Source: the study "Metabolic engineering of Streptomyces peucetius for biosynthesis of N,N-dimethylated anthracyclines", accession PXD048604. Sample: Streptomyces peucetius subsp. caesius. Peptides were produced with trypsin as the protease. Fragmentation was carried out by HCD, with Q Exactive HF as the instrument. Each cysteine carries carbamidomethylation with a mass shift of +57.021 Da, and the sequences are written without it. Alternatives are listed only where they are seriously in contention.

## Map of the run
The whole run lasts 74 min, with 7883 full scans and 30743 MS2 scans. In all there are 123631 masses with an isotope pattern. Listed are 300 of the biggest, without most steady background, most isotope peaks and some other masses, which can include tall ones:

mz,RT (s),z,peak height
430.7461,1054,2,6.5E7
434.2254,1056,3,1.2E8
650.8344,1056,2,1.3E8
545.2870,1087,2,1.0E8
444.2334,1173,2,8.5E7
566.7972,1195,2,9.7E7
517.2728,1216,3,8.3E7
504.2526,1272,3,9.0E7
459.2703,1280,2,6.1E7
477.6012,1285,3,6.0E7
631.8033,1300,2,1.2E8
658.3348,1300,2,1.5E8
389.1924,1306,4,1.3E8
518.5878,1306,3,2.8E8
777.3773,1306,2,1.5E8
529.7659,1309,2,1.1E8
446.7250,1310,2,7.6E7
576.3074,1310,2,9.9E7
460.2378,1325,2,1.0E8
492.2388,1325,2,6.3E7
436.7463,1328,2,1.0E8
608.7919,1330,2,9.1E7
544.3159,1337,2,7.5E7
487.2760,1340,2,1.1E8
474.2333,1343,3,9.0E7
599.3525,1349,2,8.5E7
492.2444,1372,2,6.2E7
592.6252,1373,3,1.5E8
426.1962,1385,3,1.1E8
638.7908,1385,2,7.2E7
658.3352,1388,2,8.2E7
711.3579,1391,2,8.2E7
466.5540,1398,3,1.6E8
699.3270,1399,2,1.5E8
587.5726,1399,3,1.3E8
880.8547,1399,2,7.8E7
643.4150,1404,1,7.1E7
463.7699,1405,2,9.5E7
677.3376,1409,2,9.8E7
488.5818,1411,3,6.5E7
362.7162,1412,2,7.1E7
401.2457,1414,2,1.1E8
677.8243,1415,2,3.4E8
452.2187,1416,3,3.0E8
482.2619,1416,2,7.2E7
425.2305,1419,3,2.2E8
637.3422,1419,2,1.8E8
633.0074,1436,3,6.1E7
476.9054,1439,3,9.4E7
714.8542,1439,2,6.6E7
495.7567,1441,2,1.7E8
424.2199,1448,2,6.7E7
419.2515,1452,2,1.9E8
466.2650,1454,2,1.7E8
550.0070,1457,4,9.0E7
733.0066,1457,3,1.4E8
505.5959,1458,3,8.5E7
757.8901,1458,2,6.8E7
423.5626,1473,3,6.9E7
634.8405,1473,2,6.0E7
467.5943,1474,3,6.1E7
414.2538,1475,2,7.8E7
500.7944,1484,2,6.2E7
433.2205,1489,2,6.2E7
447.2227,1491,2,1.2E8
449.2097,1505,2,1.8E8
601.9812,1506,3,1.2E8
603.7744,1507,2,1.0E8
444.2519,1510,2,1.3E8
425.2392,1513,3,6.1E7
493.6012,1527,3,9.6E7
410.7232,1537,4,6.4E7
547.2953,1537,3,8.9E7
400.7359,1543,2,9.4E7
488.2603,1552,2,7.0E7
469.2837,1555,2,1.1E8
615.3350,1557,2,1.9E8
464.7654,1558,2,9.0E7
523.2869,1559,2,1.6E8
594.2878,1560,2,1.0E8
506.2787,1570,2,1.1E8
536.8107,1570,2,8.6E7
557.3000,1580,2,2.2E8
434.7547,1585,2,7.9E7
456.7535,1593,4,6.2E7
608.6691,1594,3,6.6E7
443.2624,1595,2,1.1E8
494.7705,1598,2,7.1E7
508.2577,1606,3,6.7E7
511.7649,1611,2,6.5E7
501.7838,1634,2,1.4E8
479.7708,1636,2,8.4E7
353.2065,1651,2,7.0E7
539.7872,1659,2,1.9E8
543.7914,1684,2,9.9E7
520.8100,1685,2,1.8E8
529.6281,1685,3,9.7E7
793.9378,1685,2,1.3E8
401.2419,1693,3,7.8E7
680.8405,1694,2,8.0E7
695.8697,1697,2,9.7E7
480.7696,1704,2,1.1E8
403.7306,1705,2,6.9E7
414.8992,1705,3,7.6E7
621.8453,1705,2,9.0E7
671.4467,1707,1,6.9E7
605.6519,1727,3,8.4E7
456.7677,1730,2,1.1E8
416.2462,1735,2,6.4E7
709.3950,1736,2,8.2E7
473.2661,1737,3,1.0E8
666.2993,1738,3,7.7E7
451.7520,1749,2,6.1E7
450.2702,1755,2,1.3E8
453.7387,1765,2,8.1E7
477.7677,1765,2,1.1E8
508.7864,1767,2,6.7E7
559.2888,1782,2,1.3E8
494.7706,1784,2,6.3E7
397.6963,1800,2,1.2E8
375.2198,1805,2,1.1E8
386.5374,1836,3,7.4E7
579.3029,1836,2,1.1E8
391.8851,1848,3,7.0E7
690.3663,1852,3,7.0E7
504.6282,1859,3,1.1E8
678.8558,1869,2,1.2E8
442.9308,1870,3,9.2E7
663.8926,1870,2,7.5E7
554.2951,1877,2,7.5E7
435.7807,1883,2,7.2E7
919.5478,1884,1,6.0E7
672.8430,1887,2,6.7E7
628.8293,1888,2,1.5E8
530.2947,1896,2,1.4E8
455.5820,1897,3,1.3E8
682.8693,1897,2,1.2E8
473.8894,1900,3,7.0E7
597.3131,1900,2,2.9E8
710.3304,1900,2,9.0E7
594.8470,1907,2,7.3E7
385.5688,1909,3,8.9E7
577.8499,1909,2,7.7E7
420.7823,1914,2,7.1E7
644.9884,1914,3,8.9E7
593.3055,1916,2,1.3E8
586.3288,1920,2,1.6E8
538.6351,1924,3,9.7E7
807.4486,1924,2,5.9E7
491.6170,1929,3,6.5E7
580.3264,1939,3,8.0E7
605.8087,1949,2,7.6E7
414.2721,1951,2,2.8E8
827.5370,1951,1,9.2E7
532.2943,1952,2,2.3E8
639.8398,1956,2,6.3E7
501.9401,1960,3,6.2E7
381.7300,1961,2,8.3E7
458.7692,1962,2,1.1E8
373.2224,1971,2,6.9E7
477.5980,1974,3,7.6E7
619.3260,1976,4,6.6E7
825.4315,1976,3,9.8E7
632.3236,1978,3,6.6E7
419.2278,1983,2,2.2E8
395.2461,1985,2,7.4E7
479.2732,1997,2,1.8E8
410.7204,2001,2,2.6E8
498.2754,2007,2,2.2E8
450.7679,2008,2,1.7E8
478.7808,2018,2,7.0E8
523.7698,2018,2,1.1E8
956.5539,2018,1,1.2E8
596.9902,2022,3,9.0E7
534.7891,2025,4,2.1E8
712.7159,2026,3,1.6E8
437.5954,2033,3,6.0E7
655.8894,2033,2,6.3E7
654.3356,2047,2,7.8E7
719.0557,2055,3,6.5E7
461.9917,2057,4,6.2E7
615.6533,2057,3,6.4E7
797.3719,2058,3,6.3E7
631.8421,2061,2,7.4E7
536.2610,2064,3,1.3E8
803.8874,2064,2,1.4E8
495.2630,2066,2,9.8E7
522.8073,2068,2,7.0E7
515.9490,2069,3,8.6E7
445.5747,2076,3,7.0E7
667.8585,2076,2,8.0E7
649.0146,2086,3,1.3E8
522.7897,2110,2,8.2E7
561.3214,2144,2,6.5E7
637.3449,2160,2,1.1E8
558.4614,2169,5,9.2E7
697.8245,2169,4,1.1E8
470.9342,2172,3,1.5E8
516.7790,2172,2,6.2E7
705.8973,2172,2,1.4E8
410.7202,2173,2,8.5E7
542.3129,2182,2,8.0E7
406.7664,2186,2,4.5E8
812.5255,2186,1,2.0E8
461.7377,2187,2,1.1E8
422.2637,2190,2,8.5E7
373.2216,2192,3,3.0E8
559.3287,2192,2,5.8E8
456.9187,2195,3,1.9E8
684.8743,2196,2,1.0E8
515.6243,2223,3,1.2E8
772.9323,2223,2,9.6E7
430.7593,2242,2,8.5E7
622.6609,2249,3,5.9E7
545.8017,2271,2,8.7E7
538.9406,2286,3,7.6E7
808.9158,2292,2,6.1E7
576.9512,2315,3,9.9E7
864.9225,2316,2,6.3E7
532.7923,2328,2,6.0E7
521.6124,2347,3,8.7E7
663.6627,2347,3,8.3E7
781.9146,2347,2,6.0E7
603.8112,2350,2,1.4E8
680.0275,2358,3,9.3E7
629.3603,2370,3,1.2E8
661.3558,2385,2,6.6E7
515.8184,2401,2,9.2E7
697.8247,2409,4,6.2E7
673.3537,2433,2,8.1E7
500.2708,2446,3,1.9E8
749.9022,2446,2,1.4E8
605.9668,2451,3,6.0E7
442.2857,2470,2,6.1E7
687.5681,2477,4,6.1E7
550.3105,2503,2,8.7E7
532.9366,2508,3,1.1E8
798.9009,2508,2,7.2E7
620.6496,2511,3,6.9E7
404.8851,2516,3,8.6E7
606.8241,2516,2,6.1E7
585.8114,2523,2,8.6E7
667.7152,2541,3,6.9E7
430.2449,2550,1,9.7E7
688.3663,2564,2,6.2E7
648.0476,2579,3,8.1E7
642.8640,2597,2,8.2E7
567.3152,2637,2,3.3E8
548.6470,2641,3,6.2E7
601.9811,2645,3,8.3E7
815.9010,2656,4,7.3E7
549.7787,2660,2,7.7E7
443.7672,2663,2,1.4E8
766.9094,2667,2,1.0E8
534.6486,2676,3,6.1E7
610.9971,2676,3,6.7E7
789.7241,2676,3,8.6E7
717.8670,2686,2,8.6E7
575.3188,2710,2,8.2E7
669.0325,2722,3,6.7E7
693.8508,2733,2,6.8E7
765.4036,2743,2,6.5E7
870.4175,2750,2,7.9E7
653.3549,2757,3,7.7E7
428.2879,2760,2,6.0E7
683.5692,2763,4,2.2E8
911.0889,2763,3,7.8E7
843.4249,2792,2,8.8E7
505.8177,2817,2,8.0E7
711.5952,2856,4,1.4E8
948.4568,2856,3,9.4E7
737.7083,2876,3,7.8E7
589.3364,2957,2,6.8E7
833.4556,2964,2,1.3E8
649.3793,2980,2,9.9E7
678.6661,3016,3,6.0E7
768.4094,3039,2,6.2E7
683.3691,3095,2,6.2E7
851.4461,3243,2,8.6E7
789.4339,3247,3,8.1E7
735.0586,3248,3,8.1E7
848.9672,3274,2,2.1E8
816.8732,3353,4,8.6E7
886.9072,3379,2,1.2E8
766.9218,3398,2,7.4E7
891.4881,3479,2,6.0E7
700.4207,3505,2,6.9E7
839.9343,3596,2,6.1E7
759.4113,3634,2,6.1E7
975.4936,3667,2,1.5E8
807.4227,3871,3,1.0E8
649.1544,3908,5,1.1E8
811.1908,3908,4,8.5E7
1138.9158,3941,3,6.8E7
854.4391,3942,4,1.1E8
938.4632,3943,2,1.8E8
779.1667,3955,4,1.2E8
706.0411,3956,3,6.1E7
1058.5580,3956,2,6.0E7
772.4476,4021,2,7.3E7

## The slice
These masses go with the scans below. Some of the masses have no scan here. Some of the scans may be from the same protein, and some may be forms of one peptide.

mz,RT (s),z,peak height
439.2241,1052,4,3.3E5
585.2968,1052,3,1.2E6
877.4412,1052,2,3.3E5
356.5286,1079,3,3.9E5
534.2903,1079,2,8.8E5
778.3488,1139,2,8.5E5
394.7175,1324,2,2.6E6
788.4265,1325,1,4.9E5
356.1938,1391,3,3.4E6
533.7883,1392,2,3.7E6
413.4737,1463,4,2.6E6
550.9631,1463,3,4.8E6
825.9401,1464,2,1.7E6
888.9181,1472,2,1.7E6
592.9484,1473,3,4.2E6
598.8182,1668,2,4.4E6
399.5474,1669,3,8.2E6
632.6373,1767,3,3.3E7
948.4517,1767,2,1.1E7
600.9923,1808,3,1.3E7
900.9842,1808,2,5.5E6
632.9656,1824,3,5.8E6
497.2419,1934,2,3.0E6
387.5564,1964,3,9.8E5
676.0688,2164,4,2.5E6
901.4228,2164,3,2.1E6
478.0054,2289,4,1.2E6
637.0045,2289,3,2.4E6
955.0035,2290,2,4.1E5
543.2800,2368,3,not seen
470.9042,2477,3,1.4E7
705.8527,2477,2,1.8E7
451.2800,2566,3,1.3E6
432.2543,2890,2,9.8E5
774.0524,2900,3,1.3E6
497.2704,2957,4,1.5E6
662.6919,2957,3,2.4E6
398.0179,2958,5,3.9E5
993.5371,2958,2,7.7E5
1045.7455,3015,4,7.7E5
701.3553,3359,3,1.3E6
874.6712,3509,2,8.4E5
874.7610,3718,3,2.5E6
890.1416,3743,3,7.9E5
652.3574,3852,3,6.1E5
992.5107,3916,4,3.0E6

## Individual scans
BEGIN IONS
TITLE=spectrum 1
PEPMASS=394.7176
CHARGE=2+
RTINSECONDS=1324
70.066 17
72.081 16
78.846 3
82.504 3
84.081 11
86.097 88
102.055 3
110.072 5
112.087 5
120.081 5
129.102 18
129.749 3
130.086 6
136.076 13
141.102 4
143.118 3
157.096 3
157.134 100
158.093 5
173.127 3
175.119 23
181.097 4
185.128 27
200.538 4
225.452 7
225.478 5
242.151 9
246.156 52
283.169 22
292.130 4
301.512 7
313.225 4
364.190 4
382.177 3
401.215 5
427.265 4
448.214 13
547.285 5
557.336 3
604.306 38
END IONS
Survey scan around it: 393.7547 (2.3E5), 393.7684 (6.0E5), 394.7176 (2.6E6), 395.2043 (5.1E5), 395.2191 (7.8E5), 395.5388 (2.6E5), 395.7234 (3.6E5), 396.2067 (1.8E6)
Hits:
1. ALGVSDAR 99%
Ion assignments: 157.134 (a(2)), 86.097 (immonium L/I), 246.156 (y(2)), 604.306 (y(6)), 185.128 (b(2)), 175.119 (y(1)), 129.102 (int. GV-28), 72.081 (immonium V), 448.214 (y(4)), 242.151 (b(3)), 112.087 (immonium R-17), 547.285 (y(5)), 158.093 (y(1)-17), 157.096 (int. GV)

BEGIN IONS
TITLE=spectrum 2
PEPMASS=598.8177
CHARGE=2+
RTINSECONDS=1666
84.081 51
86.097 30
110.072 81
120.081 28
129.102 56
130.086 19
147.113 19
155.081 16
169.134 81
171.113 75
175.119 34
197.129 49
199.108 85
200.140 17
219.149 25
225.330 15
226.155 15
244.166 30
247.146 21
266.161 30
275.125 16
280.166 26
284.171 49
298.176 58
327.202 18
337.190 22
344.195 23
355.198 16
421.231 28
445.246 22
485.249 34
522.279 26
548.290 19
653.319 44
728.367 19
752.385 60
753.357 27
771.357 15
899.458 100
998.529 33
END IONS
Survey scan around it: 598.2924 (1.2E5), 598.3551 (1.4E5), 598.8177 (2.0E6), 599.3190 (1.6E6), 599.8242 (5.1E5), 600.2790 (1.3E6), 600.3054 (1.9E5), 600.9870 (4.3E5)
Hits:
1. TPVFVMTHHK 99%
Ion assignments: 899.458 (y(7)), 199.108 (b(2)), 110.072 (immonium H), 169.134 (int. PV-28), 171.113 (a(2)), 752.385 (y(6)), 298.176 (b(3)), 129.102 (y(1)-18), 84.081 (immonium K-17), 197.129 (int. PV), 284.171 (y(2)), 653.319 (y(5)), 998.529 (y(8)), 266.161 (y(2)-18), 421.231 (y(3)), 120.081 (immonium F), 522.279 (y(4)), 280.166 (b(3)-18), 219.149 (int. VF-28), 344.195 (int. PVF), 445.246 (b(4)), 247.146 (int. VF), 147.113 (y(1)), 548.290 (y(9)^2+), 130.086 (y(1)-17), 275.125 (int. HH)

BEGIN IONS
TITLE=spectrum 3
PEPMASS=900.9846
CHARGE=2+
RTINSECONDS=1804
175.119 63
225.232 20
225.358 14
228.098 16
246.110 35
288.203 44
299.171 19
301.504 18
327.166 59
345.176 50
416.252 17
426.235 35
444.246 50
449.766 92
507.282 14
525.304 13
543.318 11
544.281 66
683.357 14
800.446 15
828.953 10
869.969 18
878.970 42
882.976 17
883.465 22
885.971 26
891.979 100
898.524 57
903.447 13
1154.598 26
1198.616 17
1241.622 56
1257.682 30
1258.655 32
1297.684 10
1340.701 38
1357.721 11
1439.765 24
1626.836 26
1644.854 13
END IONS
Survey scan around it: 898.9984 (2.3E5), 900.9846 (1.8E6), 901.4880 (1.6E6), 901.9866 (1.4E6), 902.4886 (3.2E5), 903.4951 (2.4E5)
Hits:
1. SGTVVVSGTDVVRPSGQR 99%
Ion assignments: 891.979 (precursor-18^2+), 544.281 (y(5)), 175.119 (y(1)), 327.166 (b(4)-18), 898.524 (y(8)), 1241.622 (y(12)-17), 345.176 (b(4)), 444.246 (b(5)), 1340.701 (y(13)-17), 426.235 (b(5)-18), 246.110 (b(3)), 1258.655 (y(12)), 1257.682 (b(13)), 1154.598 (y(11)-17), 1626.836 (b(17)), 1439.765 (y(14)-17), 416.252 (a(5)), 228.098 (b(3)-18), 507.282 (y(9)^2+), 683.357 (y(6)-17), 525.304 (b(6)-18), 903.447 (b(10)), 543.318 (b(6)), 1357.721 (y(13)), 828.953 (y(16)^2+)

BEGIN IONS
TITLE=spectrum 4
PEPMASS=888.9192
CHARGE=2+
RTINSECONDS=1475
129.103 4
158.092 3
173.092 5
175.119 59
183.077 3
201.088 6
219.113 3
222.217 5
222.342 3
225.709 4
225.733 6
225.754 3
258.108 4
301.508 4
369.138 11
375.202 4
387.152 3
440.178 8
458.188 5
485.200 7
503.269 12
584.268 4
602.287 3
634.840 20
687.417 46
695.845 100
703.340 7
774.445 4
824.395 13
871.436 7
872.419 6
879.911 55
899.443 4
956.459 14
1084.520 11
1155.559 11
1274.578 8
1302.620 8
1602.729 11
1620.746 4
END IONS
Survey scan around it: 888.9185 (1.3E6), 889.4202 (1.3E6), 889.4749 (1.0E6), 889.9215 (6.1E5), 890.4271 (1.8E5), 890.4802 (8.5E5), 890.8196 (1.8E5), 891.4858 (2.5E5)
Hits:
1. EAADAFAQGGRAEQAER 99%
Ion assignments: 695.845 (y(13)^2+), 175.119 (y(1)), 879.911 (precursor-18^2+), 956.459 (y(9)-17), 824.395 (y(16)^2+), 1602.729 (b(16)), 369.138 (b(4)-18), 1084.520 (y(10)-17), 1155.559 (y(11)-17), 1274.578 (b(13)), 1302.620 (y(12)-17), 440.178 (b(5)-18), 703.340 (y(6)), 201.088 (b(2)), 458.188 (b(5)), 173.092 (a(2)), 258.108 (int. EQ), 899.443 (y(8)-17), 375.202 (y(3)), 387.152 (b(4)), 183.077 (b(2)-18), 158.092 (y(1)-17), 219.113 (int. AF)

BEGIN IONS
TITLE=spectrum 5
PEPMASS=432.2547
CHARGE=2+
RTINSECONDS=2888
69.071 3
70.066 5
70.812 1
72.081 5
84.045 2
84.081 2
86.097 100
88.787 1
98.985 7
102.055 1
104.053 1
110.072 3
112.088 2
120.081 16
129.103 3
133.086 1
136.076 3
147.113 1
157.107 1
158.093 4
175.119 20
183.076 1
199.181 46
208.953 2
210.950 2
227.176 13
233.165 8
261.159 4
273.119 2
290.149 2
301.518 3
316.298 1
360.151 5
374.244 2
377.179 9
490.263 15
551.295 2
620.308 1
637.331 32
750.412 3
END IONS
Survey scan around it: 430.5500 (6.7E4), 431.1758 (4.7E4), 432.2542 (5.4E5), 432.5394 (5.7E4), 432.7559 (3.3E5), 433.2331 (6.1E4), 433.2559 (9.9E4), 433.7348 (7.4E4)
Hits:
1. ILFLSDR 99%
Ion assignments: 86.097 (immonium L/I), 199.181 (a(2)), 637.331 (y(5)), 175.119 (y(1)), 120.081 (immonium F), 490.263 (y(4)), 227.176 (b(2)), 377.179 (y(3)), 233.165 (int. LF-28), 360.151 (y(3)-17), 261.159 (int. LF), 158.093 (y(1)-17), 750.412 (y(6)), 273.119 (y(2)-17), 290.149 (y(2)), 112.088 (immonium R-17), 374.244 (b(3)), 157.107 (y(1)-18), 620.308 (y(5)-17)

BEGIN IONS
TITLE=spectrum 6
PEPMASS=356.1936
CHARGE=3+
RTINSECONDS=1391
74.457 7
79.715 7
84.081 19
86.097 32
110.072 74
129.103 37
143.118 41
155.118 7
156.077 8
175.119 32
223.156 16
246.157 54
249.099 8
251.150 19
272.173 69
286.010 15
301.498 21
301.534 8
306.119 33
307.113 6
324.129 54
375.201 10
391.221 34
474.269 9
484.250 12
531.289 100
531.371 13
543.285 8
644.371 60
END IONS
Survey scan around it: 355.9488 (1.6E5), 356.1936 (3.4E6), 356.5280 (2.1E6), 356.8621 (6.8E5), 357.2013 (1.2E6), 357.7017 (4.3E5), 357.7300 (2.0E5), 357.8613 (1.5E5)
Hits:
1. VGEHLGVEAR 98%
Ion assignments: 531.289 (y(5)), 110.072 (immonium H), 644.371 (y(6)), 324.129 (int. GEH), 246.157 (y(2)), 129.103 (a(2)), 391.221 (y(7)^2+), 306.119 (int. GEH-18), 175.119 (y(1)), 86.097 (immonium L/I), 251.150 (int. HL), 223.156 (int. HL-28), 484.250 (y(9)^2+), 375.201 (y(3)), 474.269 (y(4))

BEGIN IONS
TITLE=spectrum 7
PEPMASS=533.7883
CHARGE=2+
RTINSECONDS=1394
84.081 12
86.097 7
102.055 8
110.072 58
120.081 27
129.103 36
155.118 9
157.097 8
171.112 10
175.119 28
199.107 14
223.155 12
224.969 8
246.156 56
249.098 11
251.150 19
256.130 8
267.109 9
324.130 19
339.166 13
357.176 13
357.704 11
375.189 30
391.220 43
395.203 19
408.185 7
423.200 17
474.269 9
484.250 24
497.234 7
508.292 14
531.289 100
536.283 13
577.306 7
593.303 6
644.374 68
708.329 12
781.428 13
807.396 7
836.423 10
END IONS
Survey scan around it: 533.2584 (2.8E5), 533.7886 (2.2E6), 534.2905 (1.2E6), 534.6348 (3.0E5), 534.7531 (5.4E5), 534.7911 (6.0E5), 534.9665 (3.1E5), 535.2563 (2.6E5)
Same neutral mass as scan 6, at another charge and at about the same time. Shared peaks include that scan's y(1), y(2), y(4), y(5), y(6), y(7)^2+ and y(9)^2+.
Hits:
1. VGEHLGVEAR 98%
Ion assignments: 531.289 (y(5)), 644.374 (y(6)), 110.072 (immonium H), 246.156 (y(2)), 391.220 (y(7)^2+), 129.103 (a(2)), 175.119 (y(1)), 484.250 (y(9)^2+), 395.203 (a(4)), 251.150 (int. HL), 324.130 (int. GEH), 423.200 (b(4)), 508.292 (a(5)), 357.176 (int. GVEA), 536.283 (b(5)), 781.428 (y(7)), 223.155 (int. HL-28), 249.098 (int. EH-18), 171.112 (int. LG), 474.269 (y(4)), 267.109 (int. EH), 157.097 (b(2)), 102.055 (immonium E), 86.097 (immonium L/I), 593.303 (b(6))

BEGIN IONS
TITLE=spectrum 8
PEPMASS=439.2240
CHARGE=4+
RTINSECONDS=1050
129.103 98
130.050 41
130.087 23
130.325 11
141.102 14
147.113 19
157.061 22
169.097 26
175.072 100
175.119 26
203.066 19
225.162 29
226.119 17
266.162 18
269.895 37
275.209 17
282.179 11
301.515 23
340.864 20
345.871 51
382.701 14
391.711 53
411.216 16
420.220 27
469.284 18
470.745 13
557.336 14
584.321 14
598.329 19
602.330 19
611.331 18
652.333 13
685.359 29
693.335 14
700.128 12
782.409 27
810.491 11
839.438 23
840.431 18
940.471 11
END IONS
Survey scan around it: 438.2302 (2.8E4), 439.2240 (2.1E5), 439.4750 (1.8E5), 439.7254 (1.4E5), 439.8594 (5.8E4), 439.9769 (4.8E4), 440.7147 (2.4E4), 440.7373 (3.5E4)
Hits:
1. DSSDKPALTGPSEGHKK 99%
Ion assignments: 175.072 (a(2)), 129.103 (y(1)-18), 391.711 (y(7)^2+), 685.359 (y(6)), 782.409 (y(7)), 420.220 (y(8)^2+), 169.097 (int. PA), 130.087 (y(1)-17), 839.438 (y(8)), 147.113 (y(1)), 602.330 (y(12)-18^2+), 598.329 (y(5)), 203.066 (b(2)), 469.284 (y(4)), 611.331 (y(12)^2+), 266.162 (int. HK), 275.209 (y(2)), 411.216 (y(8)-18^2+), 382.701 (y(7)-18^2+), 141.102 (int. PA-28), 470.745 (y(9)^2+), 940.471 (y(9)), 282.179 (int. PAL)

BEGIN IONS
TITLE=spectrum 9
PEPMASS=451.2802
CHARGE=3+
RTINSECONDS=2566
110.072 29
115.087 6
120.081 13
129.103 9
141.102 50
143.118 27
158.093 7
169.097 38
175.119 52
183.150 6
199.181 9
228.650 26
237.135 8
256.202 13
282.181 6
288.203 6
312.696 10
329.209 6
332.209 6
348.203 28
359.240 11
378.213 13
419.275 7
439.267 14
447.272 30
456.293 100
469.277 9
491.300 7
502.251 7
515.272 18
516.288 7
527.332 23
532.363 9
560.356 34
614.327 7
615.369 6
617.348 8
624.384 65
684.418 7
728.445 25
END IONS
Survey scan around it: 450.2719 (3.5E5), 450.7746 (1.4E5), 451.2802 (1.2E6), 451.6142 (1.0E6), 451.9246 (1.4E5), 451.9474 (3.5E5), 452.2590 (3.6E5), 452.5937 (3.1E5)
Hits:
1. PLHVLPAPAPALR 99%
From: Secreted protein (OGH68_05540, A0ABY6I5F4)
Ion assignments: 456.293 (y(4)), 624.384 (y(6)), 175.119 (y(1)), 141.102 (int. PA-28), 169.097 (int. PA), 560.356 (b(5)), 447.272 (b(4)), 110.072 (immonium H), 348.203 (b(3)), 228.650 (y(4)^2+), 728.445 (b(7)), 527.332 (y(5)), 439.267 (y(4)-17), 359.240 (y(3)), 312.696 (y(6)^2+), 532.363 (a(5)), 237.135 (int. HV), 419.275 (a(4)), 158.093 (y(1)-17), 288.203 (y(2)), 183.150 (a(2)), 329.209 (b(6)^2+), 282.181 (int. LPA)

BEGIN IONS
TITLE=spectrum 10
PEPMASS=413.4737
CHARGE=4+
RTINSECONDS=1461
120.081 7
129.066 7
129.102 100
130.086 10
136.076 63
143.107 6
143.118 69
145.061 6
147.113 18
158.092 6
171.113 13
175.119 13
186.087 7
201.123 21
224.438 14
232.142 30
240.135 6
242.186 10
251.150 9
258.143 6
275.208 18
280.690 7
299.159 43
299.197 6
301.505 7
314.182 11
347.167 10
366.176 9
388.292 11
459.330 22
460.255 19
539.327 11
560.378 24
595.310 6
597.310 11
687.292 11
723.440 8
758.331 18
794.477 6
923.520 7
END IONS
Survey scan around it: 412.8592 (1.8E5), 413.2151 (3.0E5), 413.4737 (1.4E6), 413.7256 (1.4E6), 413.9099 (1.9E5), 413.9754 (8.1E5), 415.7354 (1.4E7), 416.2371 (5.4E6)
Hits:
1. AVDGQEKEAYTALKK 99%
Ion assignments: 129.102 (y(1)-18), 143.118 (a(2)), 136.076 (immonium Y), 560.378 (y(5)), 459.330 (y(4)), 275.208 (y(2)), 147.113 (y(1)), 171.113 (b(2)), 388.292 (y(3)), 242.186 (int. LK), 130.086 (y(1)-17), 723.440 (y(6)), 280.690 (y(5)^2+), 186.087 (int. GQ), 923.520 (y(8)), 158.092 (int. GQ-28), 258.143 (a(3)), 794.477 (y(7))

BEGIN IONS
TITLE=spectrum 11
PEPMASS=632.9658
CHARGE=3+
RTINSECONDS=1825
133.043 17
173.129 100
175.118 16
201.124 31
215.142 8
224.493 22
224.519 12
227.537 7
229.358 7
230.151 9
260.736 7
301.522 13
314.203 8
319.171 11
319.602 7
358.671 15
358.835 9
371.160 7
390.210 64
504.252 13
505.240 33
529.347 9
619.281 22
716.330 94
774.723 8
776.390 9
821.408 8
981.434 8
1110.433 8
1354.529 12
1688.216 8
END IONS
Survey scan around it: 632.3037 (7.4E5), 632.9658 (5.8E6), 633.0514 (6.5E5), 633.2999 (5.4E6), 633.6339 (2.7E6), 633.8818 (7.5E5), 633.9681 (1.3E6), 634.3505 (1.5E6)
Hits:
1. TVLTKDESFCPNN[Deamidated]ASGR 55%
2. TVLTKDESFCPN[Deamidated]NASGR 45%
Ion assignments (first sequence): 173.129 (a(2)), 716.330 (y(7)), 390.210 (y(4)), 505.240 (y(5)), 201.124 (b(2)), 619.281 (y(6)), 133.043 (immonium C(cam)), 175.118 (y(1)), 358.671 (y(7)^2+), 1354.529 (y(12)), 319.171 (y(3)), 230.151 (int. TK), 314.203 (b(3))

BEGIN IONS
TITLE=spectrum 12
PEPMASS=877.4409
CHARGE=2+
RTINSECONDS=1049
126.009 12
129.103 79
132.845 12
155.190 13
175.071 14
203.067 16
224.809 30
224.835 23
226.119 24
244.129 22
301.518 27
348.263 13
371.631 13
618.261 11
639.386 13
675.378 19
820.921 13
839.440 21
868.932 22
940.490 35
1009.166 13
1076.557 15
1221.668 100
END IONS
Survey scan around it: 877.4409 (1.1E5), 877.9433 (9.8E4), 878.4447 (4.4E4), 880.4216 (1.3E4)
The same neutral mass as scan 8, at another charge and at about the same time. The peaks in common include scan 8's b(2), y(8) and y(9).
Hits:
1. DSSDKPALTGPSEGHKK 90%
Ion assignments: 1221.668 (y(12)), 129.103 (y(1)-18), 940.490 (y(9)), 868.932 (precursor-17^2+), 244.129 (int. DK), 839.440 (y(8)), 675.378 (y(13)^2+), 203.067 (b(2)), 175.071 (a(2))

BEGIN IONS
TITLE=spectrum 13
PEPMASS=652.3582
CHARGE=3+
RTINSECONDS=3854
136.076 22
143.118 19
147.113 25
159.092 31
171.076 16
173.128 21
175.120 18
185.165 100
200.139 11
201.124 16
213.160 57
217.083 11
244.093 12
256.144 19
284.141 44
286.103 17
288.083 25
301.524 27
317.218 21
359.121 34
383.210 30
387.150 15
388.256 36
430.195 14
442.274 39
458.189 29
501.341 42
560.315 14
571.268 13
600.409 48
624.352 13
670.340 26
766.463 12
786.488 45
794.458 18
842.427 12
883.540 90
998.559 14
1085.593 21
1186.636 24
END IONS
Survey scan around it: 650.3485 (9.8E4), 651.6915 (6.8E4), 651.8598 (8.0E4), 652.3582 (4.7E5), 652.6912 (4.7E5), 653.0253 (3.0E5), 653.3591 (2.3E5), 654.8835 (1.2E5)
Hits: no reliable match

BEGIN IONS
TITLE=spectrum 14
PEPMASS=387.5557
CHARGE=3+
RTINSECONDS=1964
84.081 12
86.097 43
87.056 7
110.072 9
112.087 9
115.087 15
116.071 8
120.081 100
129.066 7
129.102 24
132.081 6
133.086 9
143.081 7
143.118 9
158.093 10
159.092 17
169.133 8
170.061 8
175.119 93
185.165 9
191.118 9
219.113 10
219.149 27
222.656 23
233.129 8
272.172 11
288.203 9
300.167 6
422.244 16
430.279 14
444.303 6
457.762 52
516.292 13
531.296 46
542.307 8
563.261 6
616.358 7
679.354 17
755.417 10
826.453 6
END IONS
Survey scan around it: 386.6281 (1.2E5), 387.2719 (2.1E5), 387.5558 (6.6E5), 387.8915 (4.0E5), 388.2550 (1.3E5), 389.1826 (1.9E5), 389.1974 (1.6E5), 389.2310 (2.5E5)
Hits:
1. VFAANVDRLR 99%
From: Purine nucleoside phosphorylase (OGH68_15030, A0ABY6IA96)
Ion assignments: 120.081 (immonium F), 175.119 (y(1)), 457.762 (y(8)^2+), 531.296 (y(9)^2+), 86.097 (immonium L/I), 219.149 (a(2)), 222.656 (y(3)^2+), 422.244 (y(7)^2+), 115.087 (int. AA-28), 219.113 (int. FA), 755.417 (y(6)-17), 158.093 (y(1)-17), 288.203 (y(2)), 191.118 (int. FA-28), 112.087 (immonium R-17), 542.307 (y(4)-17), 143.081 (int. AA), 87.056 (immonium N), 444.303 (y(3)), 826.453 (y(7)-17)

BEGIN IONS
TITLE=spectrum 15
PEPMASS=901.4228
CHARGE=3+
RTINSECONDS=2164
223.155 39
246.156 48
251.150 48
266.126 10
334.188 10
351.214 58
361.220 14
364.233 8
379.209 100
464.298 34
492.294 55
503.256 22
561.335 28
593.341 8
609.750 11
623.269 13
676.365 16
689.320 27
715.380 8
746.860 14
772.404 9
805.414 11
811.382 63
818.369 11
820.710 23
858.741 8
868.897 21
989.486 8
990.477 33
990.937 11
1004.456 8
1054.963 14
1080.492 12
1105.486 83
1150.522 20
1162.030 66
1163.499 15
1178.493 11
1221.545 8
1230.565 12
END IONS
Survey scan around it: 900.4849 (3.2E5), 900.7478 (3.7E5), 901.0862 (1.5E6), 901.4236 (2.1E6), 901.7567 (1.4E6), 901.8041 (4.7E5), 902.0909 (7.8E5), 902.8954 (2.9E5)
Hits:
1. GALHITEQDDERGGAFSVEGEGAEAR at M+1 90%
Ion assignments: 379.209 (b(4)), 1105.486 (y(21)^2+), 1162.030 (y(22)^2+), 811.382 (y(16)^2+), 351.214 (a(4)), 492.294 (b(5)), 251.150 (int. LH), 246.156 (y(2)), 223.155 (int. LH-28), 464.298 (a(5)), 689.320 (y(7)), 820.710 (y(23)^3+), 503.256 (y(5)), 868.897 (y(17)^2+), 1054.963 (y(20)^2+), 746.860 (y(15)^2+), 1230.565 (y(23)^2+), 1080.492 (b(10)), 818.369 (y(8)), 364.233 (int. LHI), 1004.456 (y(10)), 593.341 (b(6)), 1221.545 (y(23)-18^2+)

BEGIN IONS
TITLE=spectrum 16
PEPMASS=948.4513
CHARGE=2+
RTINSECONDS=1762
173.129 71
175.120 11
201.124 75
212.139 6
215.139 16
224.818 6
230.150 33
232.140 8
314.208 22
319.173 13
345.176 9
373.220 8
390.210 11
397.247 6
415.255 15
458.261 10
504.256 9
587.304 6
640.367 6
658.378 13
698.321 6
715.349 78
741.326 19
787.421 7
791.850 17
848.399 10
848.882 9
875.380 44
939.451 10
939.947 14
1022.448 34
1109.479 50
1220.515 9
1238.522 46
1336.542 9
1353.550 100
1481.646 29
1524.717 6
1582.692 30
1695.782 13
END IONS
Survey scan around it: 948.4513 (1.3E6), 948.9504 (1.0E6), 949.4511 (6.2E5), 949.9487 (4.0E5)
Hits:
1. TVLTKDESFCPNNASGR 99%
Ion assignments: 1353.550 (y(12)), 715.349 (y(7)), 201.124 (b(2)), 173.129 (a(2)), 1109.479 (y(10)), 1238.522 (y(11)), 875.380 (y(8)), 1022.448 (y(9)), 230.150 (int. TK), 1582.692 (y(14)), 1481.646 (y(13)), 314.208 (b(3)), 741.326 (y(13)^2+), 791.850 (y(14)^2+), 215.139 (int. LT), 415.255 (b(4)), 939.947 (precursor-18^2+ isotope), 658.378 (b(6)), 319.173 (y(3)), 1695.782 (y(15)), 390.210 (y(4)), 175.120 (y(1)), 848.399 (y(15)^2+), 458.261 (int. LTKD), 939.451 (precursor-18^2+), 1220.515 (y(11)-18), 345.176 (int. TKD), 504.256 (y(5)), 232.140 (y(2)), 787.421 (b(7)), 397.247 (b(4)-18), 212.139 (int. TK-18), 698.321 (y(7)-17), 640.367 (b(6)-18)

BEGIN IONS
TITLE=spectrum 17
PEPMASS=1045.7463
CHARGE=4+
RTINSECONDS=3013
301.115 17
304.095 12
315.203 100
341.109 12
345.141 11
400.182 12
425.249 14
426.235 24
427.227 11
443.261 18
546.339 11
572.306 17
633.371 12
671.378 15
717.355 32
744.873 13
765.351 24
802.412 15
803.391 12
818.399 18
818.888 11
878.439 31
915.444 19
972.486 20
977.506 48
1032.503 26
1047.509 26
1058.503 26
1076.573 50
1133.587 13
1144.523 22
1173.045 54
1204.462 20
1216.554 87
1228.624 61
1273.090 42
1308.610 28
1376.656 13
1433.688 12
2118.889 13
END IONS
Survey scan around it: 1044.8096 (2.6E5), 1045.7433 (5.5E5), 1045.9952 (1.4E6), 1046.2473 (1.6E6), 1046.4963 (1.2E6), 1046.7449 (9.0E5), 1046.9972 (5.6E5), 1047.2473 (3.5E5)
Hits:
1. SQESPHVLVVGQDGMALSGGDGDDESREVPVTEMVEQPAK 99%
Ion assignments: 315.203 (y(3)), 1216.554 (y(23)^2+), 1228.624 (y(11)), 1173.045 (y(22)^2+), 1076.573 (b(10)), 977.506 (b(9)), 1273.090 (y(24)^2+), 717.355 (b(14)^2+), 878.439 (b(8)), 1308.610 (y(25)^2+), 1058.503 (y(19)^2+), 1032.503 (y(9)), 426.235 (y(4)-17), 765.351 (b(7)), 1144.523 (y(21)^2+), 972.486 (y(17)^2+), 443.261 (y(4)), 818.399 (b(16)^2+), 572.306 (y(5)), 301.115 (int. GQD), 802.412 (y(7)), 671.378 (y(6)), 425.249 (y(4)-18), 1133.587 (b(11)), 304.095 (int. DGM), 1433.688 (b(14)), 400.182 (int. VGQD), 546.339 (int. PHVLV), 345.141 (b(3))

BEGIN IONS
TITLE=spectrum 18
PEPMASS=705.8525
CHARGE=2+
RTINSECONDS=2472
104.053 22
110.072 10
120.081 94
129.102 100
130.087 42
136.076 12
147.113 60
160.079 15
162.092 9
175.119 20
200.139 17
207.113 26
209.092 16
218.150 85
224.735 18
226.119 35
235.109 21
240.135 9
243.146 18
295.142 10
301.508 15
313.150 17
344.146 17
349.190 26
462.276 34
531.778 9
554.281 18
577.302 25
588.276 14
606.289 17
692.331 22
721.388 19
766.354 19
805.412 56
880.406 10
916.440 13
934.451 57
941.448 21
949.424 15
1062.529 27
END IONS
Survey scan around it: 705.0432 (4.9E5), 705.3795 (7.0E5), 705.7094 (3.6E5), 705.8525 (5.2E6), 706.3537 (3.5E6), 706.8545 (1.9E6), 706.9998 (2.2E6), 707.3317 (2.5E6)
Hits:
1. FSNKEIDDLMAK 99%
Ion assignments: 129.102 (y(1)-18), 120.081 (immonium F), 218.150 (y(2)), 147.113 (y(1)), 934.451 (y(8)), 805.412 (y(7)), 130.087 (y(1)-17), 462.276 (y(4)), 207.113 (a(2)), 349.190 (y(3)), 577.302 (y(5)), 104.053 (immonium M), 692.331 (y(6)), 235.109 (b(2)), 243.146 (int. NK), 200.139 (y(2)-18), 606.289 (b(5)), 344.146 (int. IDD), 949.424 (b(8)), 588.276 (b(5)-18), 916.440 (y(8)-18), 531.778 (y(9)^2+)

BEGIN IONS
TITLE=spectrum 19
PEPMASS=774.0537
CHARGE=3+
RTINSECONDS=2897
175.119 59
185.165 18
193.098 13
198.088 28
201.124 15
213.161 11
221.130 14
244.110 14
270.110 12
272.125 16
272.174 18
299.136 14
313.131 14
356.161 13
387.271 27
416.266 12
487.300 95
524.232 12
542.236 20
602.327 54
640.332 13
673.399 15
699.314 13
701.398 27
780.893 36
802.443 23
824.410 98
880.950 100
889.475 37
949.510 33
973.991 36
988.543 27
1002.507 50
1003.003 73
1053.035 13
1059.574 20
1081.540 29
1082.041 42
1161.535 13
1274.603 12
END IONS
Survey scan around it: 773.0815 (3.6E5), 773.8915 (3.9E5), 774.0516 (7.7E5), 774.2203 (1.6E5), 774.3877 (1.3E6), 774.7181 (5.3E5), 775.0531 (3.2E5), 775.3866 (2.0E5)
Hits:
1. GTGTGWISGPRGEDFTVDAVAAR 99%
Ion assignments: 880.950 (y(17)^2+), 824.410 (y(16)^2+), 487.300 (y(5)), 1003.003 (y(19)^2+ isotope), 175.119 (y(1)), 602.327 (y(6)), 1002.507 (y(19)^2+), 1082.041 (y(21)^2+ isotope), 973.991 (y(18)^2+), 780.893 (y(15)^2+), 949.510 (y(9)), 1081.540 (y(21)^2+), 198.088 (b(3)-18), 701.398 (y(7)), 802.443 (y(8)), 542.236 (b(6)-18), 201.124 (int. IS), 244.110 (int. GW), 299.136 (b(4)-18), 356.161 (b(5)-18), 1053.035 (y(20)^2+), 416.266 (y(4))

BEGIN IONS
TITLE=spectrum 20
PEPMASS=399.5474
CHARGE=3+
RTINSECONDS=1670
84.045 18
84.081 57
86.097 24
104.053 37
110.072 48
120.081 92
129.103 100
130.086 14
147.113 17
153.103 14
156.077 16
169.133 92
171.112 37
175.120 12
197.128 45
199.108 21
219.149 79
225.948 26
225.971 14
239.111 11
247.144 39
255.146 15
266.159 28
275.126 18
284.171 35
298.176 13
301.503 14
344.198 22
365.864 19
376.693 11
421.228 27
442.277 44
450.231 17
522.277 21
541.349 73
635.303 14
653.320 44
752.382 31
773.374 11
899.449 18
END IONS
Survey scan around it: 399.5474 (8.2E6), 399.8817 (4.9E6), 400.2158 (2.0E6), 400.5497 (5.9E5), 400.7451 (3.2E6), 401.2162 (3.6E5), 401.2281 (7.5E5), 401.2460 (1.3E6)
The same neutral mass as scan 2, in a different charge state and at about the same time. The peaks in common include that scan's b(3), y(1), y(2), y(3), y(4), y(5), y(6) and y(7).
Hits:
1. TPVFVMTHHK 99%
Ion assignments: 129.103 (y(1)-18), 120.081 (immonium F), 84.081 (immonium K-17), 110.072 (immonium H), 653.320 (y(5)), 171.112 (a(2)), 104.053 (immonium M), 284.171 (y(2)), 752.382 (y(6)), 266.159 (y(2)-18), 421.228 (y(3)), 344.198 (int. PVF), 199.108 (b(2)), 522.277 (y(4)), 365.864 (y(9)^3+), 899.449 (y(7)), 450.231 (y(7)^2+), 147.113 (y(1)), 635.303 (y(5)-18), 130.086 (y(1)-17), 298.176 (b(3)), 376.693 (y(6)^2+)

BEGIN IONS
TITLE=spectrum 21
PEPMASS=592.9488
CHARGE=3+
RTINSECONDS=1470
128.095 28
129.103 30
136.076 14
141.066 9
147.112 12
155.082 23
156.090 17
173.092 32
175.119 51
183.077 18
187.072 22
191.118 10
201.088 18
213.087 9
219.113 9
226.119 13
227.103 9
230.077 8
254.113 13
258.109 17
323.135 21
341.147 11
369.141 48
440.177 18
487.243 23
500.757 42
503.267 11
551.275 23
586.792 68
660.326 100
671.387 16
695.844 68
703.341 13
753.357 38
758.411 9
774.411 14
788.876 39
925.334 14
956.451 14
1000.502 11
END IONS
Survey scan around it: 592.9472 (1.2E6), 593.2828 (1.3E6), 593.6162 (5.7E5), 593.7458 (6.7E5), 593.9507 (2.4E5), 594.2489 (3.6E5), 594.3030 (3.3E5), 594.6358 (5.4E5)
The same neutral mass as scan 4, at another charge and at about the same time. Recurring here: scan 4's b(2), y(1), y(6) and y(13)^2+.
Hits:
1. EAADAFAQGGRAEQAER 99%
Ion assignments: 660.326 (y(12)^2+), 586.792 (y(11)^2+), 695.844 (y(13)^2+), 175.119 (y(1)), 369.141 (b(4)-18), 788.876 (y(15)^2+), 753.357 (y(14)^2+), 173.092 (a(2)), 551.275 (y(10)^2+), 487.243 (y(9)^2+), 187.072 (int. AD), 183.077 (b(2)-18), 201.088 (b(2)), 440.177 (b(5)-18), 258.109 (int. EQ), 956.451 (y(9)-17), 703.341 (y(6)), 254.113 (b(3)-18), 191.118 (int. AF-28), 219.113 (int. AF)

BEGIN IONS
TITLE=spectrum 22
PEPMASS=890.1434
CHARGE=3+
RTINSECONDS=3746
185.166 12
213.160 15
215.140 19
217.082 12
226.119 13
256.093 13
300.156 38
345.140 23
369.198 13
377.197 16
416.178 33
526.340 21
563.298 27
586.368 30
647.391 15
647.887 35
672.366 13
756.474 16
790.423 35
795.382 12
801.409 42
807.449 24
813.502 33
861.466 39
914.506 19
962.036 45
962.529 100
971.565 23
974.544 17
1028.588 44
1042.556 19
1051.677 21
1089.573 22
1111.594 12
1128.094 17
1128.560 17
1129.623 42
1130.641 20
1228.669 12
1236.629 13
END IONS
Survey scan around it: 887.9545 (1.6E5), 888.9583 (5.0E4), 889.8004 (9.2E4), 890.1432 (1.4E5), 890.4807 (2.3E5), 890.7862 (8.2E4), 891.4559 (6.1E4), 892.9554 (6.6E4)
Hits:
1. DTGAAPAGFGPQGTVLVTGGTGGLGALVAR 90%
Ion assignments: 1028.588 (y(12)), 813.502 (y(9)), 416.178 (b(5)), 586.368 (y(6)), 345.140 (b(4)), 971.565 (y(11)), 756.474 (y(8)), 226.119 (int. PAG), 256.093 (b(3)-18), 217.082 (b(2))

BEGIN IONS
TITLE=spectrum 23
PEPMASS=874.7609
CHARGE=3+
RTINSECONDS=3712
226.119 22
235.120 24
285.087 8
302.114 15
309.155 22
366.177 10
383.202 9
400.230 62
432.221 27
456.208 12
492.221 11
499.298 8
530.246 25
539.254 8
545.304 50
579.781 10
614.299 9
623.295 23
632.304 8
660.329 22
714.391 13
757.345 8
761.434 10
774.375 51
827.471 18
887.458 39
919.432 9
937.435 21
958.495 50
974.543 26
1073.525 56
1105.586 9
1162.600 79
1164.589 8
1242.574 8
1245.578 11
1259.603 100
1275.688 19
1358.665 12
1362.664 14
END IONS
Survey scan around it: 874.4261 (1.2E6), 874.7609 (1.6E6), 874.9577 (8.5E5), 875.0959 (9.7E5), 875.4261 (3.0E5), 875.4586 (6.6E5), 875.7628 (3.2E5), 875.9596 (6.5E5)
Hits:
1. SVPHAGETTGPQTVWDALNDLGAER at M+1 90%
Ion assignments: 1259.603 (y(11)), 1073.525 (y(10)), 774.375 (y(7)), 958.495 (y(9)), 545.304 (y(5)), 887.458 (y(8)), 432.221 (y(4)), 235.120 (int. PH), 623.295 (b(13)-18^2+), 226.119 (int. PQ), 660.329 (y(6)), 937.435 (b(10)), 302.114 (int. WD), 1362.664 (b(14)), 1358.665 (y(12)), 1245.578 (b(13)-18), 492.221 (int. PHAGE), 919.432 (b(10)-18), 632.304 (b(13)^2+), 757.345 (y(7)-17), 1242.574 (y(11)-17)

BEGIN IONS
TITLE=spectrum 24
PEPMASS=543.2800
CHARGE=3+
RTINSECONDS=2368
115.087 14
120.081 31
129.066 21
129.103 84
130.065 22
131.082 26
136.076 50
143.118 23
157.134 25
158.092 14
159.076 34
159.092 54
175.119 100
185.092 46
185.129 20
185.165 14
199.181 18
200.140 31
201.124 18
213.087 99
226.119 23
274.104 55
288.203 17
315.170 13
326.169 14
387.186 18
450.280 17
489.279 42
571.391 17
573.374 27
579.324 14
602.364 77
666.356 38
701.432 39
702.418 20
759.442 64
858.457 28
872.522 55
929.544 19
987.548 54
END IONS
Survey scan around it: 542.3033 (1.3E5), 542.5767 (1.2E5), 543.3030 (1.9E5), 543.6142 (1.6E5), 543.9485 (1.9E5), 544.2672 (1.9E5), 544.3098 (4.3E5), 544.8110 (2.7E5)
Hits:
1. EQGLKGYWSEFKR 90%
Ion assignments: 175.119 (y(1)), 159.092 (immonium W), 136.076 (immonium Y), 666.356 (y(5)), 120.081 (immonium F), 450.280 (y(3)), 158.092 (y(1)-17), 579.324 (y(4))

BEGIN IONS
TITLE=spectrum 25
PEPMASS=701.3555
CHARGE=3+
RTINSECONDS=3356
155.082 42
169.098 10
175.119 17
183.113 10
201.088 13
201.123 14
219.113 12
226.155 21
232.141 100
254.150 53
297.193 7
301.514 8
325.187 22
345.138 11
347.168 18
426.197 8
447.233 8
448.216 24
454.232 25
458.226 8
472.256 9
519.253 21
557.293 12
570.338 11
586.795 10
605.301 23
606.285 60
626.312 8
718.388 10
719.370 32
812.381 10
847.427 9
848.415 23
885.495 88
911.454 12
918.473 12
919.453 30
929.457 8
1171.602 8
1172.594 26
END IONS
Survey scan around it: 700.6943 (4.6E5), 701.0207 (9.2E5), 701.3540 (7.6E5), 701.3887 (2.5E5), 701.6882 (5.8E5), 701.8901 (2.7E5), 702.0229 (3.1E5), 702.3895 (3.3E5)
Hits: no reliable match

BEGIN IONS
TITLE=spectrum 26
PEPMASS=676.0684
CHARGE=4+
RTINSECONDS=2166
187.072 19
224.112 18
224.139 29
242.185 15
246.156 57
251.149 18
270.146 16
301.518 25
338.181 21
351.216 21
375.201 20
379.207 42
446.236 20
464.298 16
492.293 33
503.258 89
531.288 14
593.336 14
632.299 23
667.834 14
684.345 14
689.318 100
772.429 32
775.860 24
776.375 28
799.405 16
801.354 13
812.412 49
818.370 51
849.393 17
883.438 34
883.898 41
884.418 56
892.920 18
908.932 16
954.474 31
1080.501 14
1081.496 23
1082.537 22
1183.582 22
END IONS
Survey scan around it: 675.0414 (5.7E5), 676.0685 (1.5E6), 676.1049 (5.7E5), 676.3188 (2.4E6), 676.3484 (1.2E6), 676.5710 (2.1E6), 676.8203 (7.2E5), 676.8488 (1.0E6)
Hits:
1. GALHITEQDDERGGAFSVEGEGAEAR 99%
Ion assignments: 689.318 (y(7)), 503.258 (y(5)), 246.156 (y(2)), 818.370 (y(8)), 379.207 (b(4)), 883.898 (b(17)-18^2+), 492.293 (b(5)), 224.139 (b(3)-18), 775.860 (b(15)^2+), 632.299 (y(6)), 351.216 (a(4)), 375.201 (y(3)), 446.236 (y(4)), 187.072 (int. EG), 892.920 (b(17)^2+), 251.149 (int. LH), 849.393 (b(16)^2+), 464.298 (a(5)), 593.336 (b(6)), 1080.501 (b(10))

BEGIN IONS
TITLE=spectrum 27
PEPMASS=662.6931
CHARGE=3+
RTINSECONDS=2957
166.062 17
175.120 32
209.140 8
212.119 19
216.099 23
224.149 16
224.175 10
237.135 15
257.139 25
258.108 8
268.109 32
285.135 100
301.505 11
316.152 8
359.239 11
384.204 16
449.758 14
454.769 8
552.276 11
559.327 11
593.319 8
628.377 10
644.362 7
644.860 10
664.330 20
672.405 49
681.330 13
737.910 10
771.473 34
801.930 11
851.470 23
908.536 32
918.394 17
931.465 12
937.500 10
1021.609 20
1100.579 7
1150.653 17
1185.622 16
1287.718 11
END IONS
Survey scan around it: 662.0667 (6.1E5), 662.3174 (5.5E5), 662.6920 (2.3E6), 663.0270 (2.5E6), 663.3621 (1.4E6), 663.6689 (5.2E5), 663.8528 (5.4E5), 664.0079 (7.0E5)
Hits:
1. FHVESVHELHVLAELAR 99%
Ion assignments: 285.135 (b(2)), 672.405 (y(6)), 771.473 (y(7)), 175.120 (y(1)), 908.536 (y(8)), 257.139 (a(2)), 851.470 (y(15)^2+), 1021.609 (y(9)), 1150.653 (y(10)), 384.204 (b(3)), 237.135 (int. HV), 681.330 (b(6)-18), 801.930 (y(14)^2+), 359.239 (y(3)), 1287.718 (y(11)), 559.327 (y(5)), 644.860 (y(11)^2+ isotope), 454.769 (y(8)^2+), 209.140 (int. HV-28), 316.152 (int. VES), 644.362 (y(11)^2+)

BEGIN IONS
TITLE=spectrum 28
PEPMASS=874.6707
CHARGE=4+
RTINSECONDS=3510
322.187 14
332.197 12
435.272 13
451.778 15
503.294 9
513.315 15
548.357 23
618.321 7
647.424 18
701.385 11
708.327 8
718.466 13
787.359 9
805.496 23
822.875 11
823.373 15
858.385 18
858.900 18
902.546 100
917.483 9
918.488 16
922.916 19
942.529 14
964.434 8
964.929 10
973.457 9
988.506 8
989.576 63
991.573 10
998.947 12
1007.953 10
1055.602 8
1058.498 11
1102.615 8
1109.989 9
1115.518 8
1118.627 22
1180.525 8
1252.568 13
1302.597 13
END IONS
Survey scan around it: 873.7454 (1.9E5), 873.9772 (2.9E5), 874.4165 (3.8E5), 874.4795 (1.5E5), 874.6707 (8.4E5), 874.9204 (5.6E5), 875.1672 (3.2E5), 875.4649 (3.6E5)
Hits:
1. TFEDFRYVGHYTGAAETSADGTESPSAVLLFR at M+1 99%
Ion assignments: 902.546 (y(8)), 989.576 (y(9)), 805.496 (y(7)), 548.357 (y(4)), 1118.627 (y(10)), 922.916 (b(16)^2+), 858.385 (b(15)^2+), 647.424 (y(5)), 451.778 (y(8)^2+), 823.373 (b(14)^2+ isotope), 322.187 (y(2)), 435.272 (y(3)), 718.466 (y(6)), 1252.568 (b(10)), 822.875 (b(14)^2+), 1058.498 (b(8)), 1007.953 (b(18)-18^2+), 964.929 (b(17)-17^2+), 787.359 (b(13)^2+), 1109.989 (b(20)^2+), 708.327 (b(11)^2+), 1180.525 (b(22)-17^2+), 1115.518 (b(9)), 964.434 (b(17)-18^2+)

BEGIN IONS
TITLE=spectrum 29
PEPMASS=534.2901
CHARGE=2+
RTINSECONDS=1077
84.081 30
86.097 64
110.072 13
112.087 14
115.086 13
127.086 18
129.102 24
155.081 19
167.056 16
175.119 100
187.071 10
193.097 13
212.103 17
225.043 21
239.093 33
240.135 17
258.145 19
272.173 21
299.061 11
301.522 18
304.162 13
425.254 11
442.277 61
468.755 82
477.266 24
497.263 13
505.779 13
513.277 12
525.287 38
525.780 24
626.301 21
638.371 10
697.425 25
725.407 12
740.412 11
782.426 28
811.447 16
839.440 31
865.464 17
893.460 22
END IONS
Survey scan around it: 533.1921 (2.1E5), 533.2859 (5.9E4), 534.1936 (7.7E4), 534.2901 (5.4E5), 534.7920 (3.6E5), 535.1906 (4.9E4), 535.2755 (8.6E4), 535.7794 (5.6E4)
Hits:
1. GGPGGSGRPGLR 90%
Ion assignments: 175.119 (y(1)), 468.755 (y(10)-17^2+), 86.097 (immonium L/I), 442.277 (y(4)), 525.287 (precursor-18^2+), 782.426 (y(8)-17), 477.266 (y(10)^2+), 525.780 (precursor-17^2+), 893.460 (b(11)), 626.301 (b(8)), 155.081 (int. GP), 127.086 (int. GP-28), 212.103 (b(3)), 865.464 (a(11)), 112.087 (immonium R-17), 497.263 (y(11)-17^2+), 505.779 (y(11)^2+), 725.407 (y(7)-17), 425.254 (y(4)-17), 638.371 (y(6)-17)

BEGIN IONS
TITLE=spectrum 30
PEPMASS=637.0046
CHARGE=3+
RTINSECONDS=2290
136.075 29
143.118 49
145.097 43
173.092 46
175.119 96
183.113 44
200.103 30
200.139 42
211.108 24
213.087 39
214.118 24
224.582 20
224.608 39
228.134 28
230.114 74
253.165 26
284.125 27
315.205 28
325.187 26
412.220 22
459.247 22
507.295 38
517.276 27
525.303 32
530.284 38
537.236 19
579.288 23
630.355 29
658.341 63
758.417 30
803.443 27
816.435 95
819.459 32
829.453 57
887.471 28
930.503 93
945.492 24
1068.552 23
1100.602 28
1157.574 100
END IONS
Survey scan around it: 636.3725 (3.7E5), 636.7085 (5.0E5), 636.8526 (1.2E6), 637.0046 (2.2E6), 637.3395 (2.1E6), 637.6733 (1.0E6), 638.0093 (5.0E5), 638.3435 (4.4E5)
Hits:
1. LNPDAKLPDSSIQAFHR 99%
Ion assignments: 1157.574 (y(10)), 175.119 (y(1)), 658.341 (y(5)), 200.139 (a(2)), 530.284 (y(4)), 525.303 (int. PDAKL), 228.134 (b(2)), 284.125 (int. PDA), 325.187 (b(3)), 211.108 (b(2)-17), 945.492 (y(8)), 579.288 (y(10)^2+), 412.220 (int. PDAK), 459.247 (y(3))
Probably co-isolated: TAGLTAQLDQVR (2+, m/z 636.85): 173.092 (b(2)), 230.114 (b(3)), 517.276 (y(4)), 630.355 (y(5)), 758.417 (y(6)), 829.453 (y(7)), 930.503 (y(8)), 1100.602 (y(10))

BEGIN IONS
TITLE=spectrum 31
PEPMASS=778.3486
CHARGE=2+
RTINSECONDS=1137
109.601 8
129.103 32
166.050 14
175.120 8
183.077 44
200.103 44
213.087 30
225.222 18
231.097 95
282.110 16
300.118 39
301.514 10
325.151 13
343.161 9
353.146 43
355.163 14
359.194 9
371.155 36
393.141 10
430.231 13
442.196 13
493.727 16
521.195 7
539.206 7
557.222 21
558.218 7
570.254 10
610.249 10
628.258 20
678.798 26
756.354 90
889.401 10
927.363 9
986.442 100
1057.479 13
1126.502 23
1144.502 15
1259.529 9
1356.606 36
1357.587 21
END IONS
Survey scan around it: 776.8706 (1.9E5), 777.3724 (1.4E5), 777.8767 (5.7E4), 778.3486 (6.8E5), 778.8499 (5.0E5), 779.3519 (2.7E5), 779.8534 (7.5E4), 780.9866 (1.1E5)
Hits:
1. AQPDSAPGAESDAKPD 99%
Ion assignments: 986.442 (y(10)), 231.097 (y(2)), 200.103 (b(2)), 183.077 (b(2)-17), 300.118 (int. PDS), 371.155 (int. PDSA), 1356.606 (y(14)), 213.087 (y(2)-18), 678.798 (y(14)^2+), 1126.502 (y(12)-18), 557.222 (int. PGAESD), 493.727 (y(10)^2+), 282.110 (int. PDS-18), 1144.502 (y(12)), 355.163 (int. PGAE), 1057.479 (y(11)), 430.231 (y(4)), 442.196 (int. PGAES), 570.254 (b(6)), 889.401 (y(9)), 359.194 (y(3)), 1259.529 (y(13))

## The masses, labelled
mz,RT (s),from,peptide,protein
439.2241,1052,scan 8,DSSDKPALTGPSEGHKK,-
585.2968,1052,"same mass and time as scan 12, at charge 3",DSSDKPALTGPSEGHKK,-
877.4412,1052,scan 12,DSSDKPALTGPSEGHKK,-
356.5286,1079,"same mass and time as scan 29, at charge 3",GGPGGSGRPGLR,-
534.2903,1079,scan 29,GGPGGSGRPGLR,-
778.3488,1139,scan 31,AQPDSAPGAESDAKPD,-
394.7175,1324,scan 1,ALGVSDAR,-
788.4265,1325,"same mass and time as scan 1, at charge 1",ALGVSDAR,-
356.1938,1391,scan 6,VGEHLGVEAR,-
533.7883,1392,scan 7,VGEHLGVEAR,-
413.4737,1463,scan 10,AVDGQEKEAYTALKK,-
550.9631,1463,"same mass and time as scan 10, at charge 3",AVDGQEKEAYTALKK,-
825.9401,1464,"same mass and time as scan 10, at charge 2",AVDGQEKEAYTALKK,-
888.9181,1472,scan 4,EAADAFAQGGRAEQAER,-
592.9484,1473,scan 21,EAADAFAQGGRAEQAER,-
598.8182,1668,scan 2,TPVFVMTHHK,-
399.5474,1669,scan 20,TPVFVMTHHK,-
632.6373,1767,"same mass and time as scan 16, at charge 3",TVLTKDESFCPNNASGR,-
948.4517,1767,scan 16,TVLTKDESFCPNNASGR,-
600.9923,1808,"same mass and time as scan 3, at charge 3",SGTVVVSGTDVVRPSGQR,-
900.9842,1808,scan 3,SGTVVVSGTDVVRPSGQR,-
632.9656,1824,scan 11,TVLTKDESFCPNN[Deamidated]ASGR (site uncertain),-
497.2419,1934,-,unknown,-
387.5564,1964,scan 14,VFAANVDRLR,Purine nucleoside phosphorylase (A0ABY6IA96)
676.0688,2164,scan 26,GALHITEQDDERGGAFSVEGEGAEAR,-
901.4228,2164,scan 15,GALHITEQDDERGGAFSVEGEGAEAR at M+1,-
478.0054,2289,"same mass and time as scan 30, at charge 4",LNPDAKLPDSSIQAFHR,-
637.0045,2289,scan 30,LNPDAKLPDSSIQAFHR,-
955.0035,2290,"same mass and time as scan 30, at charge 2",LNPDAKLPDSSIQAFHR,-
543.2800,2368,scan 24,EQGLKGYWSEFKR,-
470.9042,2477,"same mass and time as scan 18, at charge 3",FSNKEIDDLMAK,-
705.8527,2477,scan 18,FSNKEIDDLMAK,-
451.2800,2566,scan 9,PLHVLPAPAPALR,Secreted protein (A0ABY6I5F4)
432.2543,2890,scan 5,ILFLSDR,-
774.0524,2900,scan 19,GTGTGWISGPRGEDFTVDAVAAR,-
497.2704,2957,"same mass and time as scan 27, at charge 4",FHVESVHELHVLAELAR,-
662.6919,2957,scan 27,FHVESVHELHVLAELAR,-
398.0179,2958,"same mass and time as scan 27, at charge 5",FHVESVHELHVLAELAR,-
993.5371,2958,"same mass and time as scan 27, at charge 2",FHVESVHELHVLAELAR,-
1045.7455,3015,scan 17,SQESPHVLVVGQDGMALSGGDGDDESREVPVTEMVEQPAK,-
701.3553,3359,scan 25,unknown,-
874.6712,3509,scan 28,TFEDFRYVGHYTGAAETSADGTESPSAVLLFR at M+1,-
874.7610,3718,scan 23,SVPHAGETTGPQTVWDALNDLGAER at M+1,-
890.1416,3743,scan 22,DTGAAPAGFGPQGTVLVTGGTGGLGALVAR,-
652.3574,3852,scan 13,unknown,-
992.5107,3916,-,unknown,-